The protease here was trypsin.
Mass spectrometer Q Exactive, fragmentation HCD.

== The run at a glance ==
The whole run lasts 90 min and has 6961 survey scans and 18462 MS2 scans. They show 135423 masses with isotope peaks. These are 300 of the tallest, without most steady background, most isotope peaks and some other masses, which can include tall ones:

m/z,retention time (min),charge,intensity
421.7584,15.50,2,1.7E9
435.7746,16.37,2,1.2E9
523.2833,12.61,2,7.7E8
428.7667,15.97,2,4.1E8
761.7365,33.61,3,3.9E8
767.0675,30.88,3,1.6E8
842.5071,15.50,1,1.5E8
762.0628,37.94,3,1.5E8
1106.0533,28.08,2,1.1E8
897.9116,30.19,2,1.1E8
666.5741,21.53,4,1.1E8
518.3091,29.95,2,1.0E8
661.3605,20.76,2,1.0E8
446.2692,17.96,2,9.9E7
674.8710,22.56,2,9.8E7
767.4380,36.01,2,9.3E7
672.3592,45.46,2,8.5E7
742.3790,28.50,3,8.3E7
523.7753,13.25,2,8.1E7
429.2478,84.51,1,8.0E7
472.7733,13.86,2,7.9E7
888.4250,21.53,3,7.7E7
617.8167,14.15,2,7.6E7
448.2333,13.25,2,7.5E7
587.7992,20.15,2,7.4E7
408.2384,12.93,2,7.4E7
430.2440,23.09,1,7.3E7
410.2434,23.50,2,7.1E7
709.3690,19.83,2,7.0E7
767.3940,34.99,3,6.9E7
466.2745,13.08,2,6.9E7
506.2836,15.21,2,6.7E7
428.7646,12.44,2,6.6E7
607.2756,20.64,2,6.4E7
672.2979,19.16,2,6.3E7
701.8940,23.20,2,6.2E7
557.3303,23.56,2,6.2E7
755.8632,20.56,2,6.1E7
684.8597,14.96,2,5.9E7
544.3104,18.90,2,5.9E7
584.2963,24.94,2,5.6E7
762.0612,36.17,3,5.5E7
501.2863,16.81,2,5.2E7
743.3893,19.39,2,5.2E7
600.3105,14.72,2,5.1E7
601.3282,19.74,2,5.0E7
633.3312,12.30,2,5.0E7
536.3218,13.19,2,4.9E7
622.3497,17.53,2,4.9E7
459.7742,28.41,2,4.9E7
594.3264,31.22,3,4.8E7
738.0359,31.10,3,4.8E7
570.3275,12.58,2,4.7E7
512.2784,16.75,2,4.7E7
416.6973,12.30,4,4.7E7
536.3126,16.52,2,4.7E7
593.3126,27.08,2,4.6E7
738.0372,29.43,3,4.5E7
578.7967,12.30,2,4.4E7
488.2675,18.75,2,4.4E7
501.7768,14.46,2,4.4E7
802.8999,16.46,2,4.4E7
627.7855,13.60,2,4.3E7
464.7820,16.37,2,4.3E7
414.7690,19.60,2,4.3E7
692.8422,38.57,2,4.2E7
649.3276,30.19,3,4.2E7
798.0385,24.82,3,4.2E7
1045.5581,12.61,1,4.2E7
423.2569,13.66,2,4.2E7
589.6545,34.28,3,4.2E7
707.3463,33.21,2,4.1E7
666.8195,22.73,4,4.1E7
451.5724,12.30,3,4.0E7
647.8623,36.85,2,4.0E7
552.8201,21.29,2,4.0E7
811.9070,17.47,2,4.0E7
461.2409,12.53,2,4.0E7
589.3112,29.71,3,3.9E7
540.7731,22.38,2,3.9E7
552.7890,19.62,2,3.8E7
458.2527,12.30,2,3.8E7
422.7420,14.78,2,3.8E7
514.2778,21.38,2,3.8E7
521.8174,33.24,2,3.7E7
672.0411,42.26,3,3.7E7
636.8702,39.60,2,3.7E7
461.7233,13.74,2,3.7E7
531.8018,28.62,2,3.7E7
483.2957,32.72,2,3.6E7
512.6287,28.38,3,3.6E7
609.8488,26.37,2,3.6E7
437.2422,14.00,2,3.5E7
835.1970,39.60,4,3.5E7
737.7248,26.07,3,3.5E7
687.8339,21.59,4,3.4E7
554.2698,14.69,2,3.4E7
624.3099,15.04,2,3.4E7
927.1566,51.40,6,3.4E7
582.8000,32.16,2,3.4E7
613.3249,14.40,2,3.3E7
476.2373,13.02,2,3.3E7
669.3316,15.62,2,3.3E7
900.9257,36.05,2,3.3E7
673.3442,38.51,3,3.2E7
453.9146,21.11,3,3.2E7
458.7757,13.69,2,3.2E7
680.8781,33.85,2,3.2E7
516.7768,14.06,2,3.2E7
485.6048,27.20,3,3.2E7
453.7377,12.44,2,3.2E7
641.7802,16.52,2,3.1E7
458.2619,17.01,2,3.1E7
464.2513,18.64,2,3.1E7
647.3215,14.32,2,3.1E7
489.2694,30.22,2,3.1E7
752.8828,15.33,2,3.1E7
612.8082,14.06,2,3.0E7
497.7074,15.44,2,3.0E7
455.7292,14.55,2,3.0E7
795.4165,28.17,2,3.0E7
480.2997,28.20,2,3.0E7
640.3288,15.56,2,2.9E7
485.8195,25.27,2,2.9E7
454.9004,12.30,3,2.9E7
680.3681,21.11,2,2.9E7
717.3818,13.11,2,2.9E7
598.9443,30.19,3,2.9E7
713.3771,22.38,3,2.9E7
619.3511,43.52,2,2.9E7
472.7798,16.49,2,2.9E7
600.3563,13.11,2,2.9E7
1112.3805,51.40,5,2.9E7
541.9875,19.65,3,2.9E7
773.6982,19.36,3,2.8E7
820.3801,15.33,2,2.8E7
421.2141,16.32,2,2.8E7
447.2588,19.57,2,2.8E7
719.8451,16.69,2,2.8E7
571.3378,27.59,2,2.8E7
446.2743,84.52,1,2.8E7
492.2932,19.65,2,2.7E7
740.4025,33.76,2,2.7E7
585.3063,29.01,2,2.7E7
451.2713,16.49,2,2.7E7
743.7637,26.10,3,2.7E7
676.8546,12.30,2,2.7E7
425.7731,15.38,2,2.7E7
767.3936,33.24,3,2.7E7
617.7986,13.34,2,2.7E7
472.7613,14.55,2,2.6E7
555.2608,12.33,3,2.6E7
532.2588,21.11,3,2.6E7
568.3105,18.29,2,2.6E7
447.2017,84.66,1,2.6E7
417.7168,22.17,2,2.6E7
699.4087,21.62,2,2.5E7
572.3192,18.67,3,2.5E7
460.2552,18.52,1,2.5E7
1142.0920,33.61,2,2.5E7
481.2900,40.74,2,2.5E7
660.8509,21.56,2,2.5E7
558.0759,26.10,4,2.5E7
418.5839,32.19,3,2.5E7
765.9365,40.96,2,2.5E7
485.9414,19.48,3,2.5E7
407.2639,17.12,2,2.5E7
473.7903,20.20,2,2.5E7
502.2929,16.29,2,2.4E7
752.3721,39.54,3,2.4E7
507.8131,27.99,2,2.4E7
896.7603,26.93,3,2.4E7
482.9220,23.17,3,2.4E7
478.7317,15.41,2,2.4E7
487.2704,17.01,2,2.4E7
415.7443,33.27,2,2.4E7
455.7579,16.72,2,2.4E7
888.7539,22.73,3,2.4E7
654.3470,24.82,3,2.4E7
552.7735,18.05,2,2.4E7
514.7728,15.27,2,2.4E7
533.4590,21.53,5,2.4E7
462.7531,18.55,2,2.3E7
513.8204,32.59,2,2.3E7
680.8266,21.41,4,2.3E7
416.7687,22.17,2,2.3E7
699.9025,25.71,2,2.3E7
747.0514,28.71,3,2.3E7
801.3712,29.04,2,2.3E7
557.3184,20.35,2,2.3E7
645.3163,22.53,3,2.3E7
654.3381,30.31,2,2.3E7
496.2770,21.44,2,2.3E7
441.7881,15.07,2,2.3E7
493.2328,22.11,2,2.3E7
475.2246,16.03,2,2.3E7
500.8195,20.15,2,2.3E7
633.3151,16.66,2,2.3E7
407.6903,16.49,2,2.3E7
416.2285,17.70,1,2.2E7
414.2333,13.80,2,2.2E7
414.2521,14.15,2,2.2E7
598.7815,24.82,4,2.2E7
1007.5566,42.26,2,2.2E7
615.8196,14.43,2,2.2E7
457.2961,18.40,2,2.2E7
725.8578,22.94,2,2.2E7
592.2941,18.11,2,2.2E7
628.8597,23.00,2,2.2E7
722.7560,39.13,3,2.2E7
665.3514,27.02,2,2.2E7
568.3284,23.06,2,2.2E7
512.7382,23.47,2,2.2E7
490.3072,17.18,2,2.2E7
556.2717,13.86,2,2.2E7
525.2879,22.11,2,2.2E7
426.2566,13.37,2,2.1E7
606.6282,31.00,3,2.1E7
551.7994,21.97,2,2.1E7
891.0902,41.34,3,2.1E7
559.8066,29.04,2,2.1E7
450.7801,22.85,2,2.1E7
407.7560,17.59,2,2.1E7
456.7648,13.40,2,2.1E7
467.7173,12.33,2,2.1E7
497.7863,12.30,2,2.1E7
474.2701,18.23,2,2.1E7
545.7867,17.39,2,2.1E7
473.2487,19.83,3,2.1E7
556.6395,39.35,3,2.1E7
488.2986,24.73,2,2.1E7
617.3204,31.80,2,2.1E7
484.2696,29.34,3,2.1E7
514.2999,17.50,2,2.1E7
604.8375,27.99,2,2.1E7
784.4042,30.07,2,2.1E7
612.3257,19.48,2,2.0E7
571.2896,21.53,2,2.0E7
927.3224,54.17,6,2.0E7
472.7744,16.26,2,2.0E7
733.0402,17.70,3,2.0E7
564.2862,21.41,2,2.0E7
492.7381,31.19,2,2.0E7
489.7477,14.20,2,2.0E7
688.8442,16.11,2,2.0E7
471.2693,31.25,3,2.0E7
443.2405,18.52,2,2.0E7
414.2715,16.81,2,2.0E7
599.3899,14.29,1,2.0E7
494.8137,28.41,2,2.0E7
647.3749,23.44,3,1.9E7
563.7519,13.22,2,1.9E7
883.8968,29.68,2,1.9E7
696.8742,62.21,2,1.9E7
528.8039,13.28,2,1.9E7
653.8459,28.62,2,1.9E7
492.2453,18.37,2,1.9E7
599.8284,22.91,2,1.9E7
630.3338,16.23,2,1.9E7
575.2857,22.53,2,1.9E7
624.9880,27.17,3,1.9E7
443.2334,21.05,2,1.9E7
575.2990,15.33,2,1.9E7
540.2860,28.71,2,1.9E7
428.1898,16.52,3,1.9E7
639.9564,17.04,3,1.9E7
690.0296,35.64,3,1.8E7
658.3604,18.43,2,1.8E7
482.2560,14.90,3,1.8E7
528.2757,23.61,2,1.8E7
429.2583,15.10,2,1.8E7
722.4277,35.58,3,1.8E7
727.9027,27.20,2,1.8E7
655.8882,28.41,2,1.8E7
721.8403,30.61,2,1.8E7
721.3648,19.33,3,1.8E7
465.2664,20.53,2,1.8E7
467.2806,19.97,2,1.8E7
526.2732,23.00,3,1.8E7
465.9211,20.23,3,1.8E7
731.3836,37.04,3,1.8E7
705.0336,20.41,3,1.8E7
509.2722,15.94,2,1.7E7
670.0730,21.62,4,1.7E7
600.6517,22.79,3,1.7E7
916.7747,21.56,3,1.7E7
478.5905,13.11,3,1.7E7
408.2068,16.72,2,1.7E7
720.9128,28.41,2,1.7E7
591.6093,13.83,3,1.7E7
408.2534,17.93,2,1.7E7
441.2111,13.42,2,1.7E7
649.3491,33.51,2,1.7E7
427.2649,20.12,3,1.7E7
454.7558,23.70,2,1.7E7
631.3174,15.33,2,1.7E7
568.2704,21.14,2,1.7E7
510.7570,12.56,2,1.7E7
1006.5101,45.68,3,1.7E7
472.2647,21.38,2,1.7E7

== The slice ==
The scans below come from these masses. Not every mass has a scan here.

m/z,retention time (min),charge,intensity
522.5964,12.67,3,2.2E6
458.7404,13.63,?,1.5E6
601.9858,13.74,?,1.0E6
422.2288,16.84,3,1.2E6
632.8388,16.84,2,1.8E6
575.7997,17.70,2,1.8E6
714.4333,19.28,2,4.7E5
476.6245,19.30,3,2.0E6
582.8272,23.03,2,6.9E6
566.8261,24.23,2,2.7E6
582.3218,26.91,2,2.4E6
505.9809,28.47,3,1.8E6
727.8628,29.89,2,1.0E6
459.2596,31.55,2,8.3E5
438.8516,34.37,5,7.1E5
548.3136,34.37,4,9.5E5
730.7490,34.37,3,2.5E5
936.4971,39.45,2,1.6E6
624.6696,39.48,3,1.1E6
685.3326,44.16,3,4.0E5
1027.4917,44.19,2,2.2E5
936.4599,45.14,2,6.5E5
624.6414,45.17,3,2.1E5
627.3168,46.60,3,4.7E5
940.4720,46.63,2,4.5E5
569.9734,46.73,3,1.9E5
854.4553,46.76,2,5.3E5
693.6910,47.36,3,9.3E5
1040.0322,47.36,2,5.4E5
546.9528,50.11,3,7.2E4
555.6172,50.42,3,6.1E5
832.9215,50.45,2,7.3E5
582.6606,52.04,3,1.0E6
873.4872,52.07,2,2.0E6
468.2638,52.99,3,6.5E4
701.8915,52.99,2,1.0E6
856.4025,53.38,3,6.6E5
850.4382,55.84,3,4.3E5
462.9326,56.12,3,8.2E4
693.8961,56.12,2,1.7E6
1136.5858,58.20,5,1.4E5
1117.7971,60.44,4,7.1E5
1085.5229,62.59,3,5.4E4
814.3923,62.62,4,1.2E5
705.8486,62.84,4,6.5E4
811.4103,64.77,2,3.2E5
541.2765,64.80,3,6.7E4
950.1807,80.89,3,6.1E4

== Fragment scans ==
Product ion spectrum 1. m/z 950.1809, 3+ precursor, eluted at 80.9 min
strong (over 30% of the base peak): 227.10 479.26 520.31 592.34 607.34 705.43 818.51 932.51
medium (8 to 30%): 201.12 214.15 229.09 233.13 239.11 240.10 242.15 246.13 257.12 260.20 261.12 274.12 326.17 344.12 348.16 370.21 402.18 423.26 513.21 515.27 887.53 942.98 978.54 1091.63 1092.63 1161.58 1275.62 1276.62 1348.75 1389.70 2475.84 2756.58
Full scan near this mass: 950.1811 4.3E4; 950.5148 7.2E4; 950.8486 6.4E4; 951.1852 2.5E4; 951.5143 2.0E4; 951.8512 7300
Call: DIIHLILC(cam)LQQLINNDPEVSPYLK
Assignment confidence: secure
Competing matches: none
Assignments: 201.12 [a2], 214.15 [int LQ-CO], 227.10 [int PE], 229.09 [int NN], 233.13 [int PY-CO], 242.15 [int LQ], 246.13 [int LC(cam)-CO], 257.12 [int QQ], 260.20 [y2], 261.12 [int PY], 274.12 [int LC(cam)], 326.17 [int PEV], 344.12 [int NND], 348.16 [int SPY], 370.21 [int LQQ], 402.18 [int C(cam)LQ], 423.26 [y3], 479.26 [b4], 515.27 [y9-H2O 2+], 520.31 [y4], 592.34 [b5], 607.34 [y5], 705.43 [b6], 818.51 [b7], 932.51 [y8], 978.54 [b8], 1091.63 [b9], 1161.58 [y10], 1275.62 [y11], 1276.62 [y11 isotope]

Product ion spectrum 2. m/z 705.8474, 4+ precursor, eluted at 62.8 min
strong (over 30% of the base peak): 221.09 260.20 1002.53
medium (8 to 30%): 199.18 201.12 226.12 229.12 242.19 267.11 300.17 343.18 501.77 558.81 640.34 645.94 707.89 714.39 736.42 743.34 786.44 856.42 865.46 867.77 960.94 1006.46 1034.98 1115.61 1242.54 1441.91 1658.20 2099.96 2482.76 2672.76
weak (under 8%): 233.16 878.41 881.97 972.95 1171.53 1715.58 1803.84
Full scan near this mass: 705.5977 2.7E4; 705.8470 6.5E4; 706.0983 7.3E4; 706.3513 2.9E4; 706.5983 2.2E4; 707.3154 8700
Call: YGNDDDRADNIGVWLLHEFLTDIK via the M+1 peak
Assignment confidence: favoured
Competing matches: YGNDDDRADN(deam)IGVWLLHEFLTDIK (outside chance); YGN(deam)DDDRADNIGVWLLHEFLTDIK (outside chance)
Either deamidation, or the instrument picked a heavier isotope.
Assignments (best match): 201.12 [int DI-CO], 221.09 [b2], 229.12 [int DI], 242.19 [y2-H2O], 260.20 [y2], 267.11 [int HE], 300.17 [int WL], 343.18 [int GVW], 501.77 [y8 2+], 707.89 [y11 2+], 736.42 [y6], 865.46 [y7], 1002.53 [y8], 1115.61 [y9]

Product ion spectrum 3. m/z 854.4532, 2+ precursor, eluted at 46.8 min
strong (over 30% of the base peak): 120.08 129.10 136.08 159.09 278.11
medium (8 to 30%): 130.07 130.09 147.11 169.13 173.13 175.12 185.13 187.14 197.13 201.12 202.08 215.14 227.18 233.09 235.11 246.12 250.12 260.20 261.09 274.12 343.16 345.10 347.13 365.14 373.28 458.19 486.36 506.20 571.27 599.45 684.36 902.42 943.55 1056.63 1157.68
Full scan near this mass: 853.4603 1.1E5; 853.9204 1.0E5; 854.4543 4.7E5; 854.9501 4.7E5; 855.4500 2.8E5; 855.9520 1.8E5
Call: YNSWTLDNDILLIK
Assignment confidence: secure
Competing matches: none
Assignments: 129.10 [y1-H2O], 130.09 [y1-NH3], 136.08 [imm Y], 147.11 [y1], 159.09 [imm W], 187.14 [int TL-CO], 197.13 [int TL-H2O], 202.08 [int NS], 215.14 [int TL], 227.18 [int IL], 246.12 [int SW-CO], 250.12 [a2], 260.20 [y2], 261.09 [b2-NH3], 274.12 [int SW], 278.11 [b2], 343.16 [int LDN], 345.10 [int DND], 347.13 [b3-H2O], 365.14 [b3], 373.28 [y3], 458.19 [int LDND], 486.36 [y4], 599.45 [y5], 943.55 [y8], 1056.63 [y9], 1157.68 [y10]

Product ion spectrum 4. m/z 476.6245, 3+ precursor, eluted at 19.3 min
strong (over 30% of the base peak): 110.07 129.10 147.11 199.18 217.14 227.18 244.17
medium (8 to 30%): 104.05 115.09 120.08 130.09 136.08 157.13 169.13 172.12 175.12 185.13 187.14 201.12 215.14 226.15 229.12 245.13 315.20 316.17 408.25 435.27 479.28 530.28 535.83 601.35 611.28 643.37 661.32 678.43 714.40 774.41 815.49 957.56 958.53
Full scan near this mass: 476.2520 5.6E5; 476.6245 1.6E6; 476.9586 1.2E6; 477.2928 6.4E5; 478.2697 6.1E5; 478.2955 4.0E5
Call: LLMLAAHHILAPK
Assignment confidence: secure
Competing matches: none
Assignments: 104.05 [imm M], 110.07 [imm H], 129.10 [y1-H2O], 130.09 [y1-NH3], 147.11 [y1], 157.13 [int LA-CO], 185.13 [int LA], 199.18 [a2], 217.14 [int LM-CO], 226.15 [y2-H2O], 227.18 [b2], 244.17 [y2], 245.13 [int LM], 315.20 [y3], 316.17 [int MLA], 408.25 [y7 2+], 435.27 [int HILA], 479.28 [y9 2+], 535.83 [y10 2+], 601.35 [y11 2+], 678.43 [y6], 815.49 [y7], 957.56 [y9]

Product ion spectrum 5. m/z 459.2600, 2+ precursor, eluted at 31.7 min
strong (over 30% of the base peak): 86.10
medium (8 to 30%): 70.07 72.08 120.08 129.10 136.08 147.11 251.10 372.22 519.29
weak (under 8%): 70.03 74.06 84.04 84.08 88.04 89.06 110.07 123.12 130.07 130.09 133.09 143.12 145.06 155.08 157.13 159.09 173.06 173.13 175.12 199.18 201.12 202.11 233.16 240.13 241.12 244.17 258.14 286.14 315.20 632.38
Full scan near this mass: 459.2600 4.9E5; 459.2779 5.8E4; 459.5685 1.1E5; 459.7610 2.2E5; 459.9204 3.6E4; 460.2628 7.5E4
Call: no peptide assigned

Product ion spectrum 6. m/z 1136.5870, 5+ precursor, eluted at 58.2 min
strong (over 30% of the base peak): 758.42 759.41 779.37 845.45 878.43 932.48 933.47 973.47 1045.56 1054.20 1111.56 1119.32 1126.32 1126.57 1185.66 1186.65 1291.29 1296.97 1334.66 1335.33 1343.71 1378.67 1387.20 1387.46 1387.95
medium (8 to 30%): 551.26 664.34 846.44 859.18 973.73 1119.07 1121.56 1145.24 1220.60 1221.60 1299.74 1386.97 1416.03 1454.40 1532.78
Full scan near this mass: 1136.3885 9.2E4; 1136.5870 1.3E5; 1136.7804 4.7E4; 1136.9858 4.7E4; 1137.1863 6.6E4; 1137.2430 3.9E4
Call: unknown

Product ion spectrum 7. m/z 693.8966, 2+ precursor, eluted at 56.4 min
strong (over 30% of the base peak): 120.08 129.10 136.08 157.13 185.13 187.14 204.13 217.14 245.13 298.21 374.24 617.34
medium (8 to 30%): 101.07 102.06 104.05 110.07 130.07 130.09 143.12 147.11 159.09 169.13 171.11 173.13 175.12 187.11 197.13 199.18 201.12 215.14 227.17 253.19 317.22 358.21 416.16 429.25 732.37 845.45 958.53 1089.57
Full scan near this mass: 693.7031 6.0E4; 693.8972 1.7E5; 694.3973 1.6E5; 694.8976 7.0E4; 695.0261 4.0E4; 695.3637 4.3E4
Call: ALLMILDGWGIGK
Assignment confidence: secure
Competing matches: none
Assignments: 104.05 [imm M], 129.10 [y1-H2O], 130.09 [y1-NH3], 143.12 [int GI-CO], 147.11 [y1], 157.13 [a2], 159.09 [imm W], 171.11 [int GI], 185.13 [b2], 187.11 [y2-NH3], 199.18 [int LL-CO], 204.13 [y2], 217.14 [int LM-CO], 227.17 [int LL], 245.13 [int LM], 298.21 [b3], 317.22 [y3], 358.21 [int LLM], 374.24 [y4], 416.16 [int DGWG], 429.25 [b4], 617.34 [y6], 732.37 [y7], 845.45 [y8], 958.53 [y9], 1089.57 [y10]

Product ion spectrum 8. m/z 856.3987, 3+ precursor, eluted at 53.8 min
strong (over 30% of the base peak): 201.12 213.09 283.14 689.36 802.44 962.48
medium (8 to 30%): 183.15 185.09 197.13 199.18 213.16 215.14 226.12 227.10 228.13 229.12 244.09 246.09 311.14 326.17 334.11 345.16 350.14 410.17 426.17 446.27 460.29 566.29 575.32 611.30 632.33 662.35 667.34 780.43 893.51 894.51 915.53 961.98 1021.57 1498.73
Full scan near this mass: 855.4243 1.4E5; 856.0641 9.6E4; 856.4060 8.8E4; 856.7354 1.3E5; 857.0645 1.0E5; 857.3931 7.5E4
Call: not identified

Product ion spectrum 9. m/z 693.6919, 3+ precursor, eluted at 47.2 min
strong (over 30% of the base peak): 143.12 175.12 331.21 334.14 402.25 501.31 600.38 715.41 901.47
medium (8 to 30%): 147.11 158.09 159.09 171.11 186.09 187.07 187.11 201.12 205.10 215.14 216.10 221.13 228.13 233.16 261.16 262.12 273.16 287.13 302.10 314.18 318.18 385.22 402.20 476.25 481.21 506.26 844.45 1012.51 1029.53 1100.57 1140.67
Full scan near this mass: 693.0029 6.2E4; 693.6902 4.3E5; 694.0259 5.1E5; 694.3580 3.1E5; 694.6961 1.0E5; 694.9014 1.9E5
Call: GLFGEFLTNAQGEDVVAGVR
Assignment confidence: secure
Competing matches: none
Assignments: 143.12 [a2], 158.09 [y1-NH3], 171.11 [b2], 175.12 [y1], 186.09 [int NA], 187.07 [int GE], 205.10 [int FG], 215.14 [int LT], 216.10 [int TN], 228.13 [int VAG], 233.16 [int LF-CO], 261.16 [int LF], 287.13 [int TNA], 302.10 [int GED], 314.18 [y3-NH3], 318.18 [b3], 331.21 [y3], 334.14 [int FGE], 385.22 [y4-NH3], 402.25 [y4], 476.25 [int FLTN], 481.21 [int FGEF], 501.31 [y5], 506.26 [y10-H2O 2+], 600.38 [y6], 715.41 [y7], 844.45 [y8], 901.47 [y9], 1012.51 [y10-NH3], 1029.53 [y10], 1100.57 [y11]

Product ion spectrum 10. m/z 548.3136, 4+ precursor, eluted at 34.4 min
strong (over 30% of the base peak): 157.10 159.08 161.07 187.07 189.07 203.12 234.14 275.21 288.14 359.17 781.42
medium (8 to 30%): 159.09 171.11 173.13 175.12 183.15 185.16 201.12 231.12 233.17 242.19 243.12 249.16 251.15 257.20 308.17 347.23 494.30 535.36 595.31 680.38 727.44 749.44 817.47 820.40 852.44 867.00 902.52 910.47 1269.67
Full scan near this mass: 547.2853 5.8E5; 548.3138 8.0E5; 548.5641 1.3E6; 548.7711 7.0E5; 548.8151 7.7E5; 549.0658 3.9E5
Call: VGMVAVHLFRPFSVDFLKK
Assignment confidence: probable
Competing matches: none
Assignments: 157.10 [b2], 257.20 [y2-H2O], 275.21 [y2], 288.14 [b3], 308.17 [int AVH], 359.17 [int GMVA], 535.36 [y4], 817.47 [y13 2+], 867.00 [y14 2+], 902.52 [y15 2+]

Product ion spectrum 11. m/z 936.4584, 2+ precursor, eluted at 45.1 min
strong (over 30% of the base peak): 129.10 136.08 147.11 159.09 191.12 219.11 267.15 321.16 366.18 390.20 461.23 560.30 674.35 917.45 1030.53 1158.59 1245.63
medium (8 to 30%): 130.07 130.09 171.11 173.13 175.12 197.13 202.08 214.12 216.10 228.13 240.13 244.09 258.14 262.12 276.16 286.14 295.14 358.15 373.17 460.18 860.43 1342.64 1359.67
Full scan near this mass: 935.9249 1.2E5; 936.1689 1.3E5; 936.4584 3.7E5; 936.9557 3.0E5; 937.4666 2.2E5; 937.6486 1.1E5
Call: FAFFNSGAIGWNVANEK
Assignment confidence: secure
Competing matches: none
Assignments: 129.10 [y1-H2O], 130.09 [y1-NH3], 147.11 [y1], 159.09 [imm W], 171.11 [int IG], 191.12 [a2], 202.08 [int NS], 214.12 [int NV], 216.10 [int SGA], 219.11 [b2], 244.09 [int NE], 258.14 [y2-H2O], 262.12 [int FN], 267.15 [int FF-CO], 276.16 [y2], 295.14 [int FF], 358.15 [int GWN], 366.18 [b3], 373.17 [y3-NH3], 390.20 [y3], 461.23 [y4], 560.30 [y5], 674.35 [y6], 860.43 [y7], 917.45 [y8], 1030.53 [y9], 1158.59 [y11], 1245.63 [y12], 1342.64 [y13-NH3], 1359.67 [y13]

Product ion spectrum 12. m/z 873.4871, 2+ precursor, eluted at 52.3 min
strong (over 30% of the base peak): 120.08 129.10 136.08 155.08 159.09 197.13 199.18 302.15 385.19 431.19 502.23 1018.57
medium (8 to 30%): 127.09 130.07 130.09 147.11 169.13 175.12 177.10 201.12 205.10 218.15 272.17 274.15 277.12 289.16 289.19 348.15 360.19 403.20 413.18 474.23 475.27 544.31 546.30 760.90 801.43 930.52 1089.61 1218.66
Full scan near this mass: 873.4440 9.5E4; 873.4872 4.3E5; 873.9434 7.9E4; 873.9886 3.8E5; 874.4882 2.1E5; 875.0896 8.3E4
Call: LIPGFEAPVYIAWAAK
Assignment confidence: secure
Competing matches: none
Assignments: 120.08 [imm F], 127.09 [int PG-CO], 129.10 [y1-H2O], 130.09 [y1-NH3], 136.08 [imm Y], 147.11 [y1], 155.08 [int PG], 159.09 [imm W], 169.13 [int PV-CO], 177.10 [int GF-CO], 197.13 [int PV], 199.18 [a2], 201.12 [y2-NH3], 205.10 [int GF], 218.15 [y2], 277.12 [int FE], 289.19 [y3], 302.15 [int PGF], 348.15 [int FEA], 360.19 [int PVY], 431.19 [int PGFE], 475.27 [y4], 502.23 [int PGFEA], 544.31 [int PVYIA], 546.30 [y5], 1018.57 [y9], 1089.61 [y10], 1218.66 [y11]

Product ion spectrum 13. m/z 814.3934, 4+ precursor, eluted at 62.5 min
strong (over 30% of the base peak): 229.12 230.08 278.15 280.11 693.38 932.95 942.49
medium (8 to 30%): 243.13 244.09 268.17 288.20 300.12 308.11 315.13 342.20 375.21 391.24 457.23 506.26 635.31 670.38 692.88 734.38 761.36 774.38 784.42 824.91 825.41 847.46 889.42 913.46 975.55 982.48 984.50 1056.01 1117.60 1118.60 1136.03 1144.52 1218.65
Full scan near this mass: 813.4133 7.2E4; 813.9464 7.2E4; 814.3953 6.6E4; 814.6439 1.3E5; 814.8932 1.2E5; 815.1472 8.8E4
Call: DLKELANEAC(cam)FVSETAEENEKLVNNLM(ox)K
Assignment confidence: secure
Competing matches: none
Assignments: 229.12 [b2], 243.13 [int EL], 244.09 [int NE], 280.11 [int C(cam)F-CO], 308.11 [int C(cam)F], 315.13 [int ANE], 457.23 [b8 2+], 635.31 [y5], 670.38 [b6], 734.38 [y6], 774.38 [y13 2+], 784.42 [b7], 824.91 [y14 2+], 825.41 [y14 2+ isotope], 847.46 [y7], 889.42 [y15 2+], 913.46 [b8], 932.95 [y16 2+], 975.55 [y8], 982.48 [y17 2+], 984.50 [b9], 1056.01 [y18 2+], 1136.03 [y19 2+], 1144.52 [b10], 1218.65 [y10]

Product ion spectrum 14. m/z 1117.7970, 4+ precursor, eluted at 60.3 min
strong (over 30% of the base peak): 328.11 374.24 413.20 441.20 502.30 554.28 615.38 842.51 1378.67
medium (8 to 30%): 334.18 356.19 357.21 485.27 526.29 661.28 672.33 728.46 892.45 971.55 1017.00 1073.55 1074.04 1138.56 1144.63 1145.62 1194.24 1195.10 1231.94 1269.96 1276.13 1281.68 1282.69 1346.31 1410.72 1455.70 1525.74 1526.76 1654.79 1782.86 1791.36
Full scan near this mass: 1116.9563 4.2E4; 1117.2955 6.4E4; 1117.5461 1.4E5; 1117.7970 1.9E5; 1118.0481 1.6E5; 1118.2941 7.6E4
Call: IGYPDDIISNDNKLNNEYLELSYKEDEYFENIIQNLK via the M+2 peak
Assignment confidence: uncertain
Competing matches: IGYPDDIISNDNKLNN(deam)EYLELSYKEDEYFENIIQNLK via the M+1 peak (outside chance); IGYPDDIISNDN(deam)KLNNEYLELSYKEDEYFENIIQNLK via the M+1 peak (outside chance); IGYPDDIISN(deam)DNKLNNEYLELSYKEDEYFENIIQNLK via the M+1 peak (outside chance)
Either deamidation, or the instrument picked a heavier isotope.
Assignments (best match): 328.11 [int PDD], 334.18 [b3], 356.19 [int IQN], 357.21 [y3-NH3], 374.24 [y3], 441.20 [int PDDI], 485.27 [y4-NH3], 502.30 [y4], 554.28 [int PDDII], 615.38 [y5], 661.28 [b6], 728.46 [y6], 842.51 [y7], 971.55 [y8], 1017.00 [y16 2+], 1073.55 [y17 2+], 1276.13 [y20 2+], 1281.68 [y10], 1282.69 [y10 isotope], 1410.72 [y11], 1525.74 [y12], 1654.79 [y13]

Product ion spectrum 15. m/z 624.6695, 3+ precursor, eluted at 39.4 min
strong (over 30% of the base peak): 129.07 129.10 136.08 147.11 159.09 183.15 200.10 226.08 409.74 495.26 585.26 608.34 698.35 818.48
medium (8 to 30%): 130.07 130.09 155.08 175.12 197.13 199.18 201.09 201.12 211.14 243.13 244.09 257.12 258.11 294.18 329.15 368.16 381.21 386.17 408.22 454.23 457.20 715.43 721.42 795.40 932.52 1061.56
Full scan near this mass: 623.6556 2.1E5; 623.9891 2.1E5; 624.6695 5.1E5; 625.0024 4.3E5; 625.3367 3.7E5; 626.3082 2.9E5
Call: AGAEGAQIIENPILSNFK
Assignment confidence: secure
Competing matches: none
Assignments: 129.07 [b2], 129.10 [y1-H2O], 130.09 [y1-NH3], 147.11 [y1], 183.15 [int PI-CO], 200.10 [b3], 201.09 [int AE], 201.12 [int LS], 211.14 [int PI], 226.08 [int EN-H2O], 243.13 [int IE], 244.09 [int EN], 257.12 [int GAQ], 258.11 [int GAE], 294.18 [y2], 329.15 [b4], 368.16 [b5-H2O], 386.17 [b5], 408.22 [y3], 409.74 [y7 2+], 454.23 [int IENP], 457.20 [b6], 495.26 [y4], 585.26 [b7], 608.34 [y5], 698.35 [b8], 721.42 [y6], 818.48 [y7], 932.52 [y8], 1061.56 [y9]

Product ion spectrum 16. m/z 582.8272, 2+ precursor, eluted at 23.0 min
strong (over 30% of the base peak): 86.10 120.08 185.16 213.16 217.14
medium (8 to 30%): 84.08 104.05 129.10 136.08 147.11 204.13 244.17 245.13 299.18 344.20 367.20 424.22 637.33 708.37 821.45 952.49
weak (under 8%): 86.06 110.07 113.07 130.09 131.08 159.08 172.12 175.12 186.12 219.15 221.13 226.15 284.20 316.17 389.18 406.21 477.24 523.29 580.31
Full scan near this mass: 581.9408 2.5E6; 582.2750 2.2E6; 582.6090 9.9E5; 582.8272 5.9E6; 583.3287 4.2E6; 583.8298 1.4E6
Call: VIMLAGGVGYGK
Assignment confidence: secure
Competing matches: none
Assignments: 84.08 [imm K-NH3], 86.10 [imm L/I], 104.05 [imm M], 129.10 [y1-H2O], 130.09 [y1-NH3], 136.08 [imm Y], 147.11 [y1], 185.16 [a2], 186.12 [y2-H2O], 204.13 [y2], 213.16 [b2], 217.14 [int IM-CO], 245.13 [int IM], 316.17 [int MLA], 344.20 [b3], 367.20 [y3], 406.21 [y4-H2O], 424.22 [y4], 523.29 [y5], 580.31 [y6], 637.33 [y7], 708.37 [y8], 821.45 [y9], 952.49 [y10]

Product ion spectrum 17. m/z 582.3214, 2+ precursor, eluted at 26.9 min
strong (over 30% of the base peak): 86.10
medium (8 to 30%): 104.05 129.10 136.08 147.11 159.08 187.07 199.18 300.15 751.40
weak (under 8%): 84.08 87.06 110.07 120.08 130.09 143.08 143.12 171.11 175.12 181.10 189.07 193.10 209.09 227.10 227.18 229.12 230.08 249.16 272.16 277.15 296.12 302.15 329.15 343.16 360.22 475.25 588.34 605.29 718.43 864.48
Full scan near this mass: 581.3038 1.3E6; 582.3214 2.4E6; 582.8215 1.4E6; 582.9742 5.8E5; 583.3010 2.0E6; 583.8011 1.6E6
Call: DAIIYIDNVK
Assignment confidence: probable
Competing matches: none
Assignments: 84.08 [imm K-NH3], 86.10 [imm L/I], 87.06 [imm N], 129.10 [y1-H2O], 130.09 [y1-NH3], 136.08 [imm Y], 147.11 [y1], 159.08 [a2], 187.07 [b2], 199.18 [int II-CO], 227.18 [int II], 229.12 [int ID], 230.08 [int DN], 249.16 [int IY-CO], 272.16 [a3], 277.15 [int IY], 300.15 [b3], 329.15 [int DNV], 343.16 [int IDN], 360.22 [y3], 475.25 [y4], 588.34 [y5], 751.40 [y6], 864.48 [y7]

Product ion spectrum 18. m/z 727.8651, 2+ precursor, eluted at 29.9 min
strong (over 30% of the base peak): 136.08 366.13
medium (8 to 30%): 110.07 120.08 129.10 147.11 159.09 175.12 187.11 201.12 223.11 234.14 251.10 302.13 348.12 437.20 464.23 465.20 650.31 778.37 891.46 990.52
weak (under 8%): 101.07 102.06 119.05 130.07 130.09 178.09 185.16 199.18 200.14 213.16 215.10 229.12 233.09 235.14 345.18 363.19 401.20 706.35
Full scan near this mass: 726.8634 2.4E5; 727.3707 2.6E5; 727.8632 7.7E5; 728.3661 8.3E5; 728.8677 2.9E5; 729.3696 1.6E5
Call: YSDVVLGAWTESK
Assignment confidence: secure
Competing matches: none
Assignments: 102.06 [imm E], 129.10 [y1-H2O], 130.09 [y1-NH3], 136.08 [imm Y], 147.11 [y1], 159.09 [imm W], 185.16 [int VL-CO], 187.11 [int DV-CO], 213.16 [int VL], 215.10 [int DV], 223.11 [a2], 233.09 [b2-H2O], 234.14 [y2], 251.10 [b2], 302.13 [int SDV], 345.18 [y3-H2O], 348.12 [b3-H2O], 363.19 [y3], 366.13 [b3], 401.20 [int SDVV], 437.20 [a4], 464.23 [y4], 465.20 [b4], 650.31 [y5], 778.37 [y7], 891.46 [y8], 990.52 [y9]

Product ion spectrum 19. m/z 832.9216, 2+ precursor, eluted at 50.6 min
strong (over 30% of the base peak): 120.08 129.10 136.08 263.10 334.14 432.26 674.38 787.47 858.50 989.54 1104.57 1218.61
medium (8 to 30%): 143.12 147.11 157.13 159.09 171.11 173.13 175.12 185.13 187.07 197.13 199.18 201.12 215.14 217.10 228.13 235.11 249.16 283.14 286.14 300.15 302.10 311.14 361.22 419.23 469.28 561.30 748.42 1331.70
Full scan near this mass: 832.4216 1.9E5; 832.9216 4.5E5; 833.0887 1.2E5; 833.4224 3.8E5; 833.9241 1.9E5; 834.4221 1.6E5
Call: FDALNDMALLEASVR
Assignment confidence: secure
Competing matches: none
Assignments: 120.08 [imm F], 157.13 [int AL-CO], 175.12 [y1], 185.13 [int AL], 187.07 [int DA], 228.13 [int LN], 235.11 [a2], 263.10 [b2], 300.15 [int DAL], 334.14 [b3], 361.22 [y3], 432.26 [y4], 561.30 [y5], 674.38 [y6], 787.47 [y7], 858.50 [y8], 989.54 [y9], 1104.57 [y10], 1218.61 [y11], 1331.70 [y12]

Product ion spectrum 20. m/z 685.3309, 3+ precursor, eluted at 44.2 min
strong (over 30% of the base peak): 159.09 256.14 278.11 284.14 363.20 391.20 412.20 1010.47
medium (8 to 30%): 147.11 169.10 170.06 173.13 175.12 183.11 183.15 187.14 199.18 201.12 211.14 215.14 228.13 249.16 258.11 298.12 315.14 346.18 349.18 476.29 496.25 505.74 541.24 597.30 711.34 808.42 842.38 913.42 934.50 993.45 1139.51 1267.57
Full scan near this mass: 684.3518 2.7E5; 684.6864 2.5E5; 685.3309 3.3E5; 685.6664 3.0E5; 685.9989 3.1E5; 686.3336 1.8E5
Call: GGYILPWQEPAMNTFSSR
Assignment confidence: secure
Competing matches: none
Assignments: 159.09 [imm W], 169.10 [int PA], 175.12 [y1], 183.15 [int LP-CO], 211.14 [int LP], 256.14 [int PW-CO], 258.11 [int QE], 278.11 [b3], 284.14 [int PW], 315.14 [int WQ], 349.18 [y3], 363.20 [a4], 391.20 [b4], 412.20 [int PWQ], 496.25 [y4], 505.74 [y9 2+], 541.24 [int PWQE], 597.30 [y5], 711.34 [y6], 842.38 [y7], 913.42 [y8], 993.45 [y9-NH3], 1010.47 [y9], 1139.51 [y10], 1267.57 [y11]

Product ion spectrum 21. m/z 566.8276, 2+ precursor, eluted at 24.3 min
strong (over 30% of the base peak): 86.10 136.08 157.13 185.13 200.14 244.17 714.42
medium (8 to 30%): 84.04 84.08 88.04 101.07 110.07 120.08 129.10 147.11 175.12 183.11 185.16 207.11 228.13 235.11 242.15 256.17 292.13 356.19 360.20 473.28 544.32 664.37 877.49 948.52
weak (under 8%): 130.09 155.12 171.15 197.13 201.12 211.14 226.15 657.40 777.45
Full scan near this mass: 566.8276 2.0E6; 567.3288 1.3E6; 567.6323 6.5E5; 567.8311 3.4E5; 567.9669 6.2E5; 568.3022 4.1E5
Call: ALAYGLAIGGAR
Assignment confidence: secure
Competing matches: none
Assignments: 86.10 [imm L/I], 136.08 [imm Y], 157.13 [a2], 175.12 [y1], 185.13 [b2], 207.11 [int AY-CO], 228.13 [int IGG], 235.11 [int AY], 242.15 [int GLA], 256.17 [b3], 292.13 [int AYG], 360.20 [y4], 473.28 [y5], 544.32 [y6], 657.40 [y7], 714.42 [y8], 877.49 [y9], 948.52 [y10]

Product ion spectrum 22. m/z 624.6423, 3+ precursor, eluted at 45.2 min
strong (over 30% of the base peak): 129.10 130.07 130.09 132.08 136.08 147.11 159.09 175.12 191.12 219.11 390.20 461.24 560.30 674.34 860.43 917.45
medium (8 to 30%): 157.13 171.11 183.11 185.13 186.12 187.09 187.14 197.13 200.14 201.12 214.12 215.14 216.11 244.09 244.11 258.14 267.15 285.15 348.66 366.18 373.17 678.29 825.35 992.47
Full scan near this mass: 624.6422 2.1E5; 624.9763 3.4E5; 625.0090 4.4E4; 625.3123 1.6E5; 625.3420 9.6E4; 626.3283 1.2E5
The same neutral mass as scan 11, in a different charge state and at about the same time. The peaks in common include that scan's b3, y1, y3, y4, y5, y6, y7 and y8.
Call: FAFFNSGAIGWNVANEK
Assignment confidence: secure
Competing matches: none
Assignments: 129.10 [y1-H2O], 130.09 [y1-NH3], 147.11 [y1], 157.13 [int AI-CO], 159.09 [imm W], 171.11 [int IG], 185.13 [int AI], 186.12 [int NV-CO], 187.09 [y3-NH3 2+], 191.12 [a2], 214.12 [int NV], 216.11 [int GW-CO], 219.11 [b2], 244.09 [int NE], 244.11 [int GW], 258.14 [y2-H2O], 285.15 [int NVA], 366.18 [b3], 373.17 [y3-NH3], 390.20 [y3], 461.24 [y4], 560.30 [y5], 674.34 [y6], 825.35 [b8-NH3], 860.43 [y7], 917.45 [y8]

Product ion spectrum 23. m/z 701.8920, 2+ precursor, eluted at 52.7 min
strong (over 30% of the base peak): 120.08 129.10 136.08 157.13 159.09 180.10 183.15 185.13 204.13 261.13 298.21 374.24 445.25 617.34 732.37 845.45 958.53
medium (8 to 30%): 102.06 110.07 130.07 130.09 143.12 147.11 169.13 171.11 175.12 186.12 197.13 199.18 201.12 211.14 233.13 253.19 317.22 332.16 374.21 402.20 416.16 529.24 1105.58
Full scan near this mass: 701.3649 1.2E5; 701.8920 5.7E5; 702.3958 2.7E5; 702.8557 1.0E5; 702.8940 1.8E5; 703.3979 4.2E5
Compared with scan 7, this peptide measures about 15.99 Da heavier. The peaks in common include that scan's y1, y2, y3, y4, y6, y7, y8 and y9. Moved by the same mass: that scan's b4 to 445.25, y10 to 1105.58.
Call: ALLM(ox)ILDGWGIGK
Assignment confidence: secure
Competing matches: none
Assignments: 129.10 [y1-H2O], 130.09 [y1-NH3], 143.12 [int GI-CO], 147.11 [y1], 157.13 [a2], 159.09 [imm W], 171.11 [int GI], 185.13 [b2], 186.12 [y2-H2O], 204.13 [y2], 233.13 [int LM(ox)-CO], 261.13 [int LM(ox)], 298.21 [b3], 317.22 [y3], 374.21 [int LLM(ox)], 374.24 [y4], 416.16 [int DGWG], 445.25 [b4], 617.34 [y6], 732.37 [y7], 845.45 [y8], 958.53 [y9], 1105.58 [y10]

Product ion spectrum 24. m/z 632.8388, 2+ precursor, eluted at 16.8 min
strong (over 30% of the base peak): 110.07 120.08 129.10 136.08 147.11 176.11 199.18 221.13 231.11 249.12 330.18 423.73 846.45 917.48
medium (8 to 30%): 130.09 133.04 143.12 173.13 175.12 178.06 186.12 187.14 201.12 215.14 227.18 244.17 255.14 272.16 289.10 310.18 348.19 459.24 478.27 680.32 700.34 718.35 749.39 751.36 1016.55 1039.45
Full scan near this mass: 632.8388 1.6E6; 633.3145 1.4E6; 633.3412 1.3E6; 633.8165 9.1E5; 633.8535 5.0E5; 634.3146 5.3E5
Call: FTVAPSFRPDK
Assignment confidence: probable
Competing matches: none
Assignments: 120.08 [imm F], 129.10 [y1-H2O], 130.09 [y1-NH3], 147.11 [y1], 173.13 [int TV-CO], 201.12 [int TV], 221.13 [a2], 231.11 [b2-H2O], 249.12 [b2], 272.16 [int TVA], 330.18 [b3-H2O], 348.19 [b3], 423.73 [y7 2+], 459.24 [y8 2+], 700.34 [int PSFRPD], 749.39 [y6], 846.45 [y7], 917.48 [y8], 1016.55 [y9]
Another precursor seems to contribute: LIC(cam)QASDFSPK/2 at m/z 633.31, with 227.18 [b2], 244.17 [y2], 478.27 [y4], 680.32 [y6], 751.36 [y7], 1039.45 [y9]

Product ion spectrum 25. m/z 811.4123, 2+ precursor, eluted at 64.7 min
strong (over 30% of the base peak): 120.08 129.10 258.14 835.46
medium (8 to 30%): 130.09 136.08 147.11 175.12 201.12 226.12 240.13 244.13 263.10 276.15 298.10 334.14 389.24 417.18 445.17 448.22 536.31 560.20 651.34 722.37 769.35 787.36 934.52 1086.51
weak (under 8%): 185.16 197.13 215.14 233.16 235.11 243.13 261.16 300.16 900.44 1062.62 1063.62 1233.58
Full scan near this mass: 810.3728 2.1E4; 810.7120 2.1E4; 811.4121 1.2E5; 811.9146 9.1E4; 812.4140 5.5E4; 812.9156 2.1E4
Call: (pyro)-QDAFDKVLADFLEK
Assignment confidence: secure
Competing matches: none
Assignments: 120.08 [imm F], 129.10 [y1-H2O], 130.09 [y1-NH3], 147.11 [y1], 215.14 [int LE-CO], 233.16 [int FL-CO], 235.11 [int FD-CO], 243.13 [int LE], 244.13 [int DK], 258.14 [y2-H2O], 261.16 [int FL], 263.10 [int FD], 276.15 [y2], 298.10 [b3], 300.16 [int LAD], 334.14 [int DAF], 389.24 [y3], 417.18 [a4], 445.17 [b4], 536.31 [y4], 560.20 [b5], 651.34 [y5], 722.37 [y6], 769.35 [b7-H2O], 787.36 [b7], 835.46 [y7], 900.44 [b8], 934.52 [y8], 1062.62 [y9], 1063.62 [y9 isotope], 1086.51 [b10], 1233.58 [b11]

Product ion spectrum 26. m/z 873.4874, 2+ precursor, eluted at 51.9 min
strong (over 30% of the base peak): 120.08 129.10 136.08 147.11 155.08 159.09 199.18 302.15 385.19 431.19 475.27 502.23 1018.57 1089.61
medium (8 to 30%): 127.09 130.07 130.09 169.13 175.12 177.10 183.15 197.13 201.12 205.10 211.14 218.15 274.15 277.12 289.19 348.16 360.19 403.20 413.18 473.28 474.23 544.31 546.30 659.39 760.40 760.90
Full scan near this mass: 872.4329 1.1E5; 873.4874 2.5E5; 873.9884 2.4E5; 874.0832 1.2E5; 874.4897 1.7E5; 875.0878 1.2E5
Same precursor as scan 12 and at about the same time. Shared peaks include scan 12's y1, y2, y3, y4, y5, y9 and y10.
Call: LIPGFEAPVYIAWAAK
Assignment confidence: secure
Competing matches: none
Assignments: 120.08 [imm F], 127.09 [int PG-CO], 129.10 [y1-H2O], 130.09 [y1-NH3], 136.08 [imm Y], 147.11 [y1], 155.08 [int PG], 159.09 [imm W], 169.13 [int PV-CO], 177.10 [int GF-CO], 183.15 [int IP-CO], 197.13 [int PV], 199.18 [a2], 201.12 [y2-NH3], 205.10 [int GF], 211.14 [int IP], 218.15 [y2], 277.12 [int FE], 289.19 [y3], 302.15 [int PGF], 348.16 [int FEA], 360.19 [int PVY], 431.19 [int PGFE], 473.28 [int PVYI], 475.27 [y4], 502.23 [int PGFEA], 544.31 [int PVYIA], 546.30 [y5], 659.39 [y6], 760.40 [y14 2+], 760.90 [y14 2+ isotope], 1018.57 [y9], 1089.61 [y10]

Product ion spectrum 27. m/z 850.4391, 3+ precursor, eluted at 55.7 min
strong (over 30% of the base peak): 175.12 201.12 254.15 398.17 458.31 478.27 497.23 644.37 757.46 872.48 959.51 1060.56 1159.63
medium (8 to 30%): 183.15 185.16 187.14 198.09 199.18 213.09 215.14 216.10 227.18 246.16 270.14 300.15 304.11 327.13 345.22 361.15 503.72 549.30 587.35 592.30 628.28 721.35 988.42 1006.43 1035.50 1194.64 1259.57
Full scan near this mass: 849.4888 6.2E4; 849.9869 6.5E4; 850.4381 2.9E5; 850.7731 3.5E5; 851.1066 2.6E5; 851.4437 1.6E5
Call: GTLPDNAVMYNTIVTSDLGELVAR
Assignment confidence: probable
Competing matches: none
Assignments: 175.12 [y1], 187.14 [int TL-CO], 198.09 [int NT-H2O], 201.12 [int VT], 213.09 [int PD], 215.14 [int TL], 216.10 [int NT], 246.16 [y2], 254.15 [b3-H2O], 300.15 [int LGE], 304.11 [int TSD], 327.13 [int PDN], 345.22 [y3], 398.17 [int PDNA], 458.31 [y4], 497.23 [int PDNAV], 587.35 [y5], 628.28 [int PDNAVM], 644.37 [y6], 757.46 [y7], 872.48 [y8], 959.51 [y9], 1060.56 [y10], 1159.63 [y11], 1259.57 [b12-H2O]

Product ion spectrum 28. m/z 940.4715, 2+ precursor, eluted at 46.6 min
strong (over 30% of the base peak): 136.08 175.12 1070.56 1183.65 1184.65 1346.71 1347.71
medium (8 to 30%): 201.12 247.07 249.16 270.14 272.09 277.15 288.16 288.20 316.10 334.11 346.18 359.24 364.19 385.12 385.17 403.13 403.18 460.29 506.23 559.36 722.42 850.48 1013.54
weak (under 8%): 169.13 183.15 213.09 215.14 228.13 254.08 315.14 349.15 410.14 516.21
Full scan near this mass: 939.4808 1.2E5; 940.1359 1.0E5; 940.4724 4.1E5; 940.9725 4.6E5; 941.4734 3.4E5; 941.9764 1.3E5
Call: MDSSLYLGYQYVTALR
Assignment confidence: secure
Competing matches: none
Assignments: 136.08 [imm Y], 175.12 [y1], 201.12 [int SL], 247.07 [b2], 249.16 [int LY-CO], 270.14 [int SSL-H2O], 277.15 [int LY], 288.16 [int SSL], 288.20 [y2], 316.10 [b3-H2O], 334.11 [b3], 346.18 [int SLY-H2O], 349.15 [int GYQ], 359.24 [y3], 364.19 [int SLY], 403.13 [b4-H2O], 403.18 [int DSSL], 460.29 [y4], 516.21 [b5-H2O], 559.36 [y5], 722.42 [y6], 850.48 [y7], 1013.54 [y8], 1070.56 [y9], 1183.65 [y10], 1184.65 [y10 isotope], 1346.71 [y11], 1347.71 [y11 isotope]

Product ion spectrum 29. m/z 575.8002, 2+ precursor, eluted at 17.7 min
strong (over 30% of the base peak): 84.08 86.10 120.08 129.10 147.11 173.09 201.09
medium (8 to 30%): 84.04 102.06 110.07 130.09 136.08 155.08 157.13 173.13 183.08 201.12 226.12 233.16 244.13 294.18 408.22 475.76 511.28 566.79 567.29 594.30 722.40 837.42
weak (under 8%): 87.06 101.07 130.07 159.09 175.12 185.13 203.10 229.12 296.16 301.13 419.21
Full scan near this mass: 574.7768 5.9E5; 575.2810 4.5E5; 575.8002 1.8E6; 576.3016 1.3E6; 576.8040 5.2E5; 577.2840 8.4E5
Call: EALDKWNFK
Assignment confidence: secure
Competing matches: none
Assignments: 84.04 [imm E-H2O], 84.08 [imm K-NH3], 86.10 [imm L/I], 87.06 [imm N], 102.06 [a1], 120.08 [imm F], 129.10 [y1-H2O], 130.09 [y1-NH3], 147.11 [y1], 157.13 [int AL-CO], 159.09 [imm W], 173.09 [a2], 183.08 [b2-H2O], 185.13 [int AL], 201.09 [b2], 201.12 [int LD-CO], 229.12 [int LD], 244.13 [int DK], 294.18 [y2], 296.16 [b3-H2O], 301.13 [int WN], 408.22 [y3], 419.21 [y6 2+], 475.76 [y7 2+], 511.28 [y8 2+], 566.79 [prec-H2O 2+], 567.29 [prec-H2O 2+ isotope], 594.30 [y4], 722.40 [y5], 837.42 [y6]

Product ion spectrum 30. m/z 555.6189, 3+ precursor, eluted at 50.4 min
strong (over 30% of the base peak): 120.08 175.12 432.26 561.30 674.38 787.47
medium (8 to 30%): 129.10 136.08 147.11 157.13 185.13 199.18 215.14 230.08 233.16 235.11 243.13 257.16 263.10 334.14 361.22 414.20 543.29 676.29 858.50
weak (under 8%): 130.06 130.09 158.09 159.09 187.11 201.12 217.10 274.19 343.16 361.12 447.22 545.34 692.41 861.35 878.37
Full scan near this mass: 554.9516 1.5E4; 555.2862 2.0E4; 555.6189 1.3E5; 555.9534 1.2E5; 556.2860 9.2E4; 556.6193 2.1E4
The same neutral mass as scan 19, at another charge and at about the same time. Recurring here: that scan's b3, y1, y3, y4, y5, y6, y7 and y8.
Call: FDALNDMALLEASVR
Assignment confidence: secure
Competing matches: none
Assignments: 120.08 [imm F], 157.13 [int AL-CO], 158.09 [y1-NH3], 175.12 [y1], 185.13 [int AL], 187.11 [int SV], 215.14 [int LE-CO], 230.08 [int ND], 235.11 [a2], 243.13 [int LE], 257.16 [y2-NH3], 263.10 [b2], 274.19 [y2], 334.14 [b3], 343.16 [int LND], 361.12 [int NDM], 361.22 [y3], 414.20 [int DALN], 432.26 [y4], 447.22 [b4], 543.29 [y5-H2O], 561.30 [y5], 674.38 [y6], 676.29 [b6], 787.47 [y7], 858.50 [y8], 861.35 [b8-NH3], 878.37 [b8]

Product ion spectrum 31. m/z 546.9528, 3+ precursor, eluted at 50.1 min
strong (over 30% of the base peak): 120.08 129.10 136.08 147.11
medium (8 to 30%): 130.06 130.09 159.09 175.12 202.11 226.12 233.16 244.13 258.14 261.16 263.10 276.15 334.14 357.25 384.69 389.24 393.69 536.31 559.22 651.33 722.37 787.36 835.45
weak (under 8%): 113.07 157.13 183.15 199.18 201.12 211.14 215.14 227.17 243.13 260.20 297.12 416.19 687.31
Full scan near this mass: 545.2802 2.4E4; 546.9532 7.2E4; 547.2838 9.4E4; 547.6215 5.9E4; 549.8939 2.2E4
Relative to scan 25, this peptide measures about 17.03 Da heavier. Recurring here: scan 25's y1, y2, y3, y4, y5, y6 and y7.
Call: QDAFDKVLADFLEK
Assignment confidence: secure
Competing matches: none
Assignments: 120.08 [imm F], 129.10 [y1-H2O], 130.09 [y1-NH3], 147.11 [y1], 215.14 [int LE-CO], 233.16 [int FL-CO], 243.13 [int LE], 244.13 [int DK], 258.14 [y2-H2O], 261.16 [int FL], 263.10 [int FD], 276.15 [y2], 297.12 [b3-H2O], 334.14 [int DAF], 389.24 [y3], 393.69 [b7-H2O 2+], 536.31 [y4], 559.22 [b5-H2O], 651.33 [y5], 687.31 [b6-H2O], 722.37 [y6], 787.36 [b7-NH3], 835.45 [y7]

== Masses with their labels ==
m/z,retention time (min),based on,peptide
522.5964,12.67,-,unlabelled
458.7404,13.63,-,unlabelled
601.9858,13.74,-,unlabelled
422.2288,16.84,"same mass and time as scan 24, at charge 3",FTVAPSFRPDK
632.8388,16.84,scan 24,FTVAPSFRPDK
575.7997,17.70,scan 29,EALDKWNFK
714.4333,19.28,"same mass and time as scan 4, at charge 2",LLMLAAHHILAPK
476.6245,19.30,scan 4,LLMLAAHHILAPK
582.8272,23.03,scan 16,VIMLAGGVGYGK
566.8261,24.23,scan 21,ALAYGLAIGGAR
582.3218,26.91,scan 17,DAIIYIDNVK
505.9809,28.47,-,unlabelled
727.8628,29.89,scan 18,YSDVVLGAWTESK
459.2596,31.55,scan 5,unlabelled
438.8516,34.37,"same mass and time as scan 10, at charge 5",VGMVAVHLFRPFSVDFLKK
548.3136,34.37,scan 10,VGMVAVHLFRPFSVDFLKK
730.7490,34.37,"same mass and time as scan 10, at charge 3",VGMVAVHLFRPFSVDFLKK
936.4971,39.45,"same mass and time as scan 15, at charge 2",AGAEGAQIIENPILSNFK
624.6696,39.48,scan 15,AGAEGAQIIENPILSNFK
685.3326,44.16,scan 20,GGYILPWQEPAMNTFSSR
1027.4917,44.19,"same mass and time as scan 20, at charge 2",GGYILPWQEPAMNTFSSR
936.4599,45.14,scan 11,FAFFNSGAIGWNVANEK
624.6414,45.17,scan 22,FAFFNSGAIGWNVANEK
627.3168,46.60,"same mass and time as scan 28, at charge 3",MDSSLYLGYQYVTALR
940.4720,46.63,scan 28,MDSSLYLGYQYVTALR
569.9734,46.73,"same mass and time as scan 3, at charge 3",YNSWTLDNDILLIK
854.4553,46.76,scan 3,YNSWTLDNDILLIK
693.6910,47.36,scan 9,GLFGEFLTNAQGEDVVAGVR
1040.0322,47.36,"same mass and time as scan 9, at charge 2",GLFGEFLTNAQGEDVVAGVR
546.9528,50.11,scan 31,QDAFDKVLADFLEK
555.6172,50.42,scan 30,FDALNDMALLEASVR
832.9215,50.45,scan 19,FDALNDMALLEASVR
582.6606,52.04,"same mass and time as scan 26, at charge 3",LIPGFEAPVYIAWAAK
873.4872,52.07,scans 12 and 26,LIPGFEAPVYIAWAAK
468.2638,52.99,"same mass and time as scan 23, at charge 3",ALLM(ox)ILDGWGIGK
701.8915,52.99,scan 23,ALLM(ox)ILDGWGIGK
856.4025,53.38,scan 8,unlabelled
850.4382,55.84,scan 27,GTLPDNAVMYNTIVTSDLGELVAR
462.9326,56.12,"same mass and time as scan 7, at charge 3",ALLMILDGWGIGK
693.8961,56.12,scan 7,ALLMILDGWGIGK
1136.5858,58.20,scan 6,unlabelled
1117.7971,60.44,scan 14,IGYPDDIISNDNKLNNEYLELSYKEDEYFENIIQNLK via the M+2 peak (uncertain)
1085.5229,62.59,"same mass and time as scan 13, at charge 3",DLKELANEAC(cam)FVSETAEENEKLVNNLM(ox)K
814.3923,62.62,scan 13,DLKELANEAC(cam)FVSETAEENEKLVNNLM(ox)K
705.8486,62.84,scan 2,YGNDDDRADNIGVWLLHEFLTDIK via the M+1 peak (uncertain)
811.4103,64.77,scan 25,(pyro)-QDAFDKVLADFLEK
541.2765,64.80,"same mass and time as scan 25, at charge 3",(pyro)-QDAFDKVLADFLEK
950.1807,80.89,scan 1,DIIHLILC(cam)LQQLINNDPEVSPYLK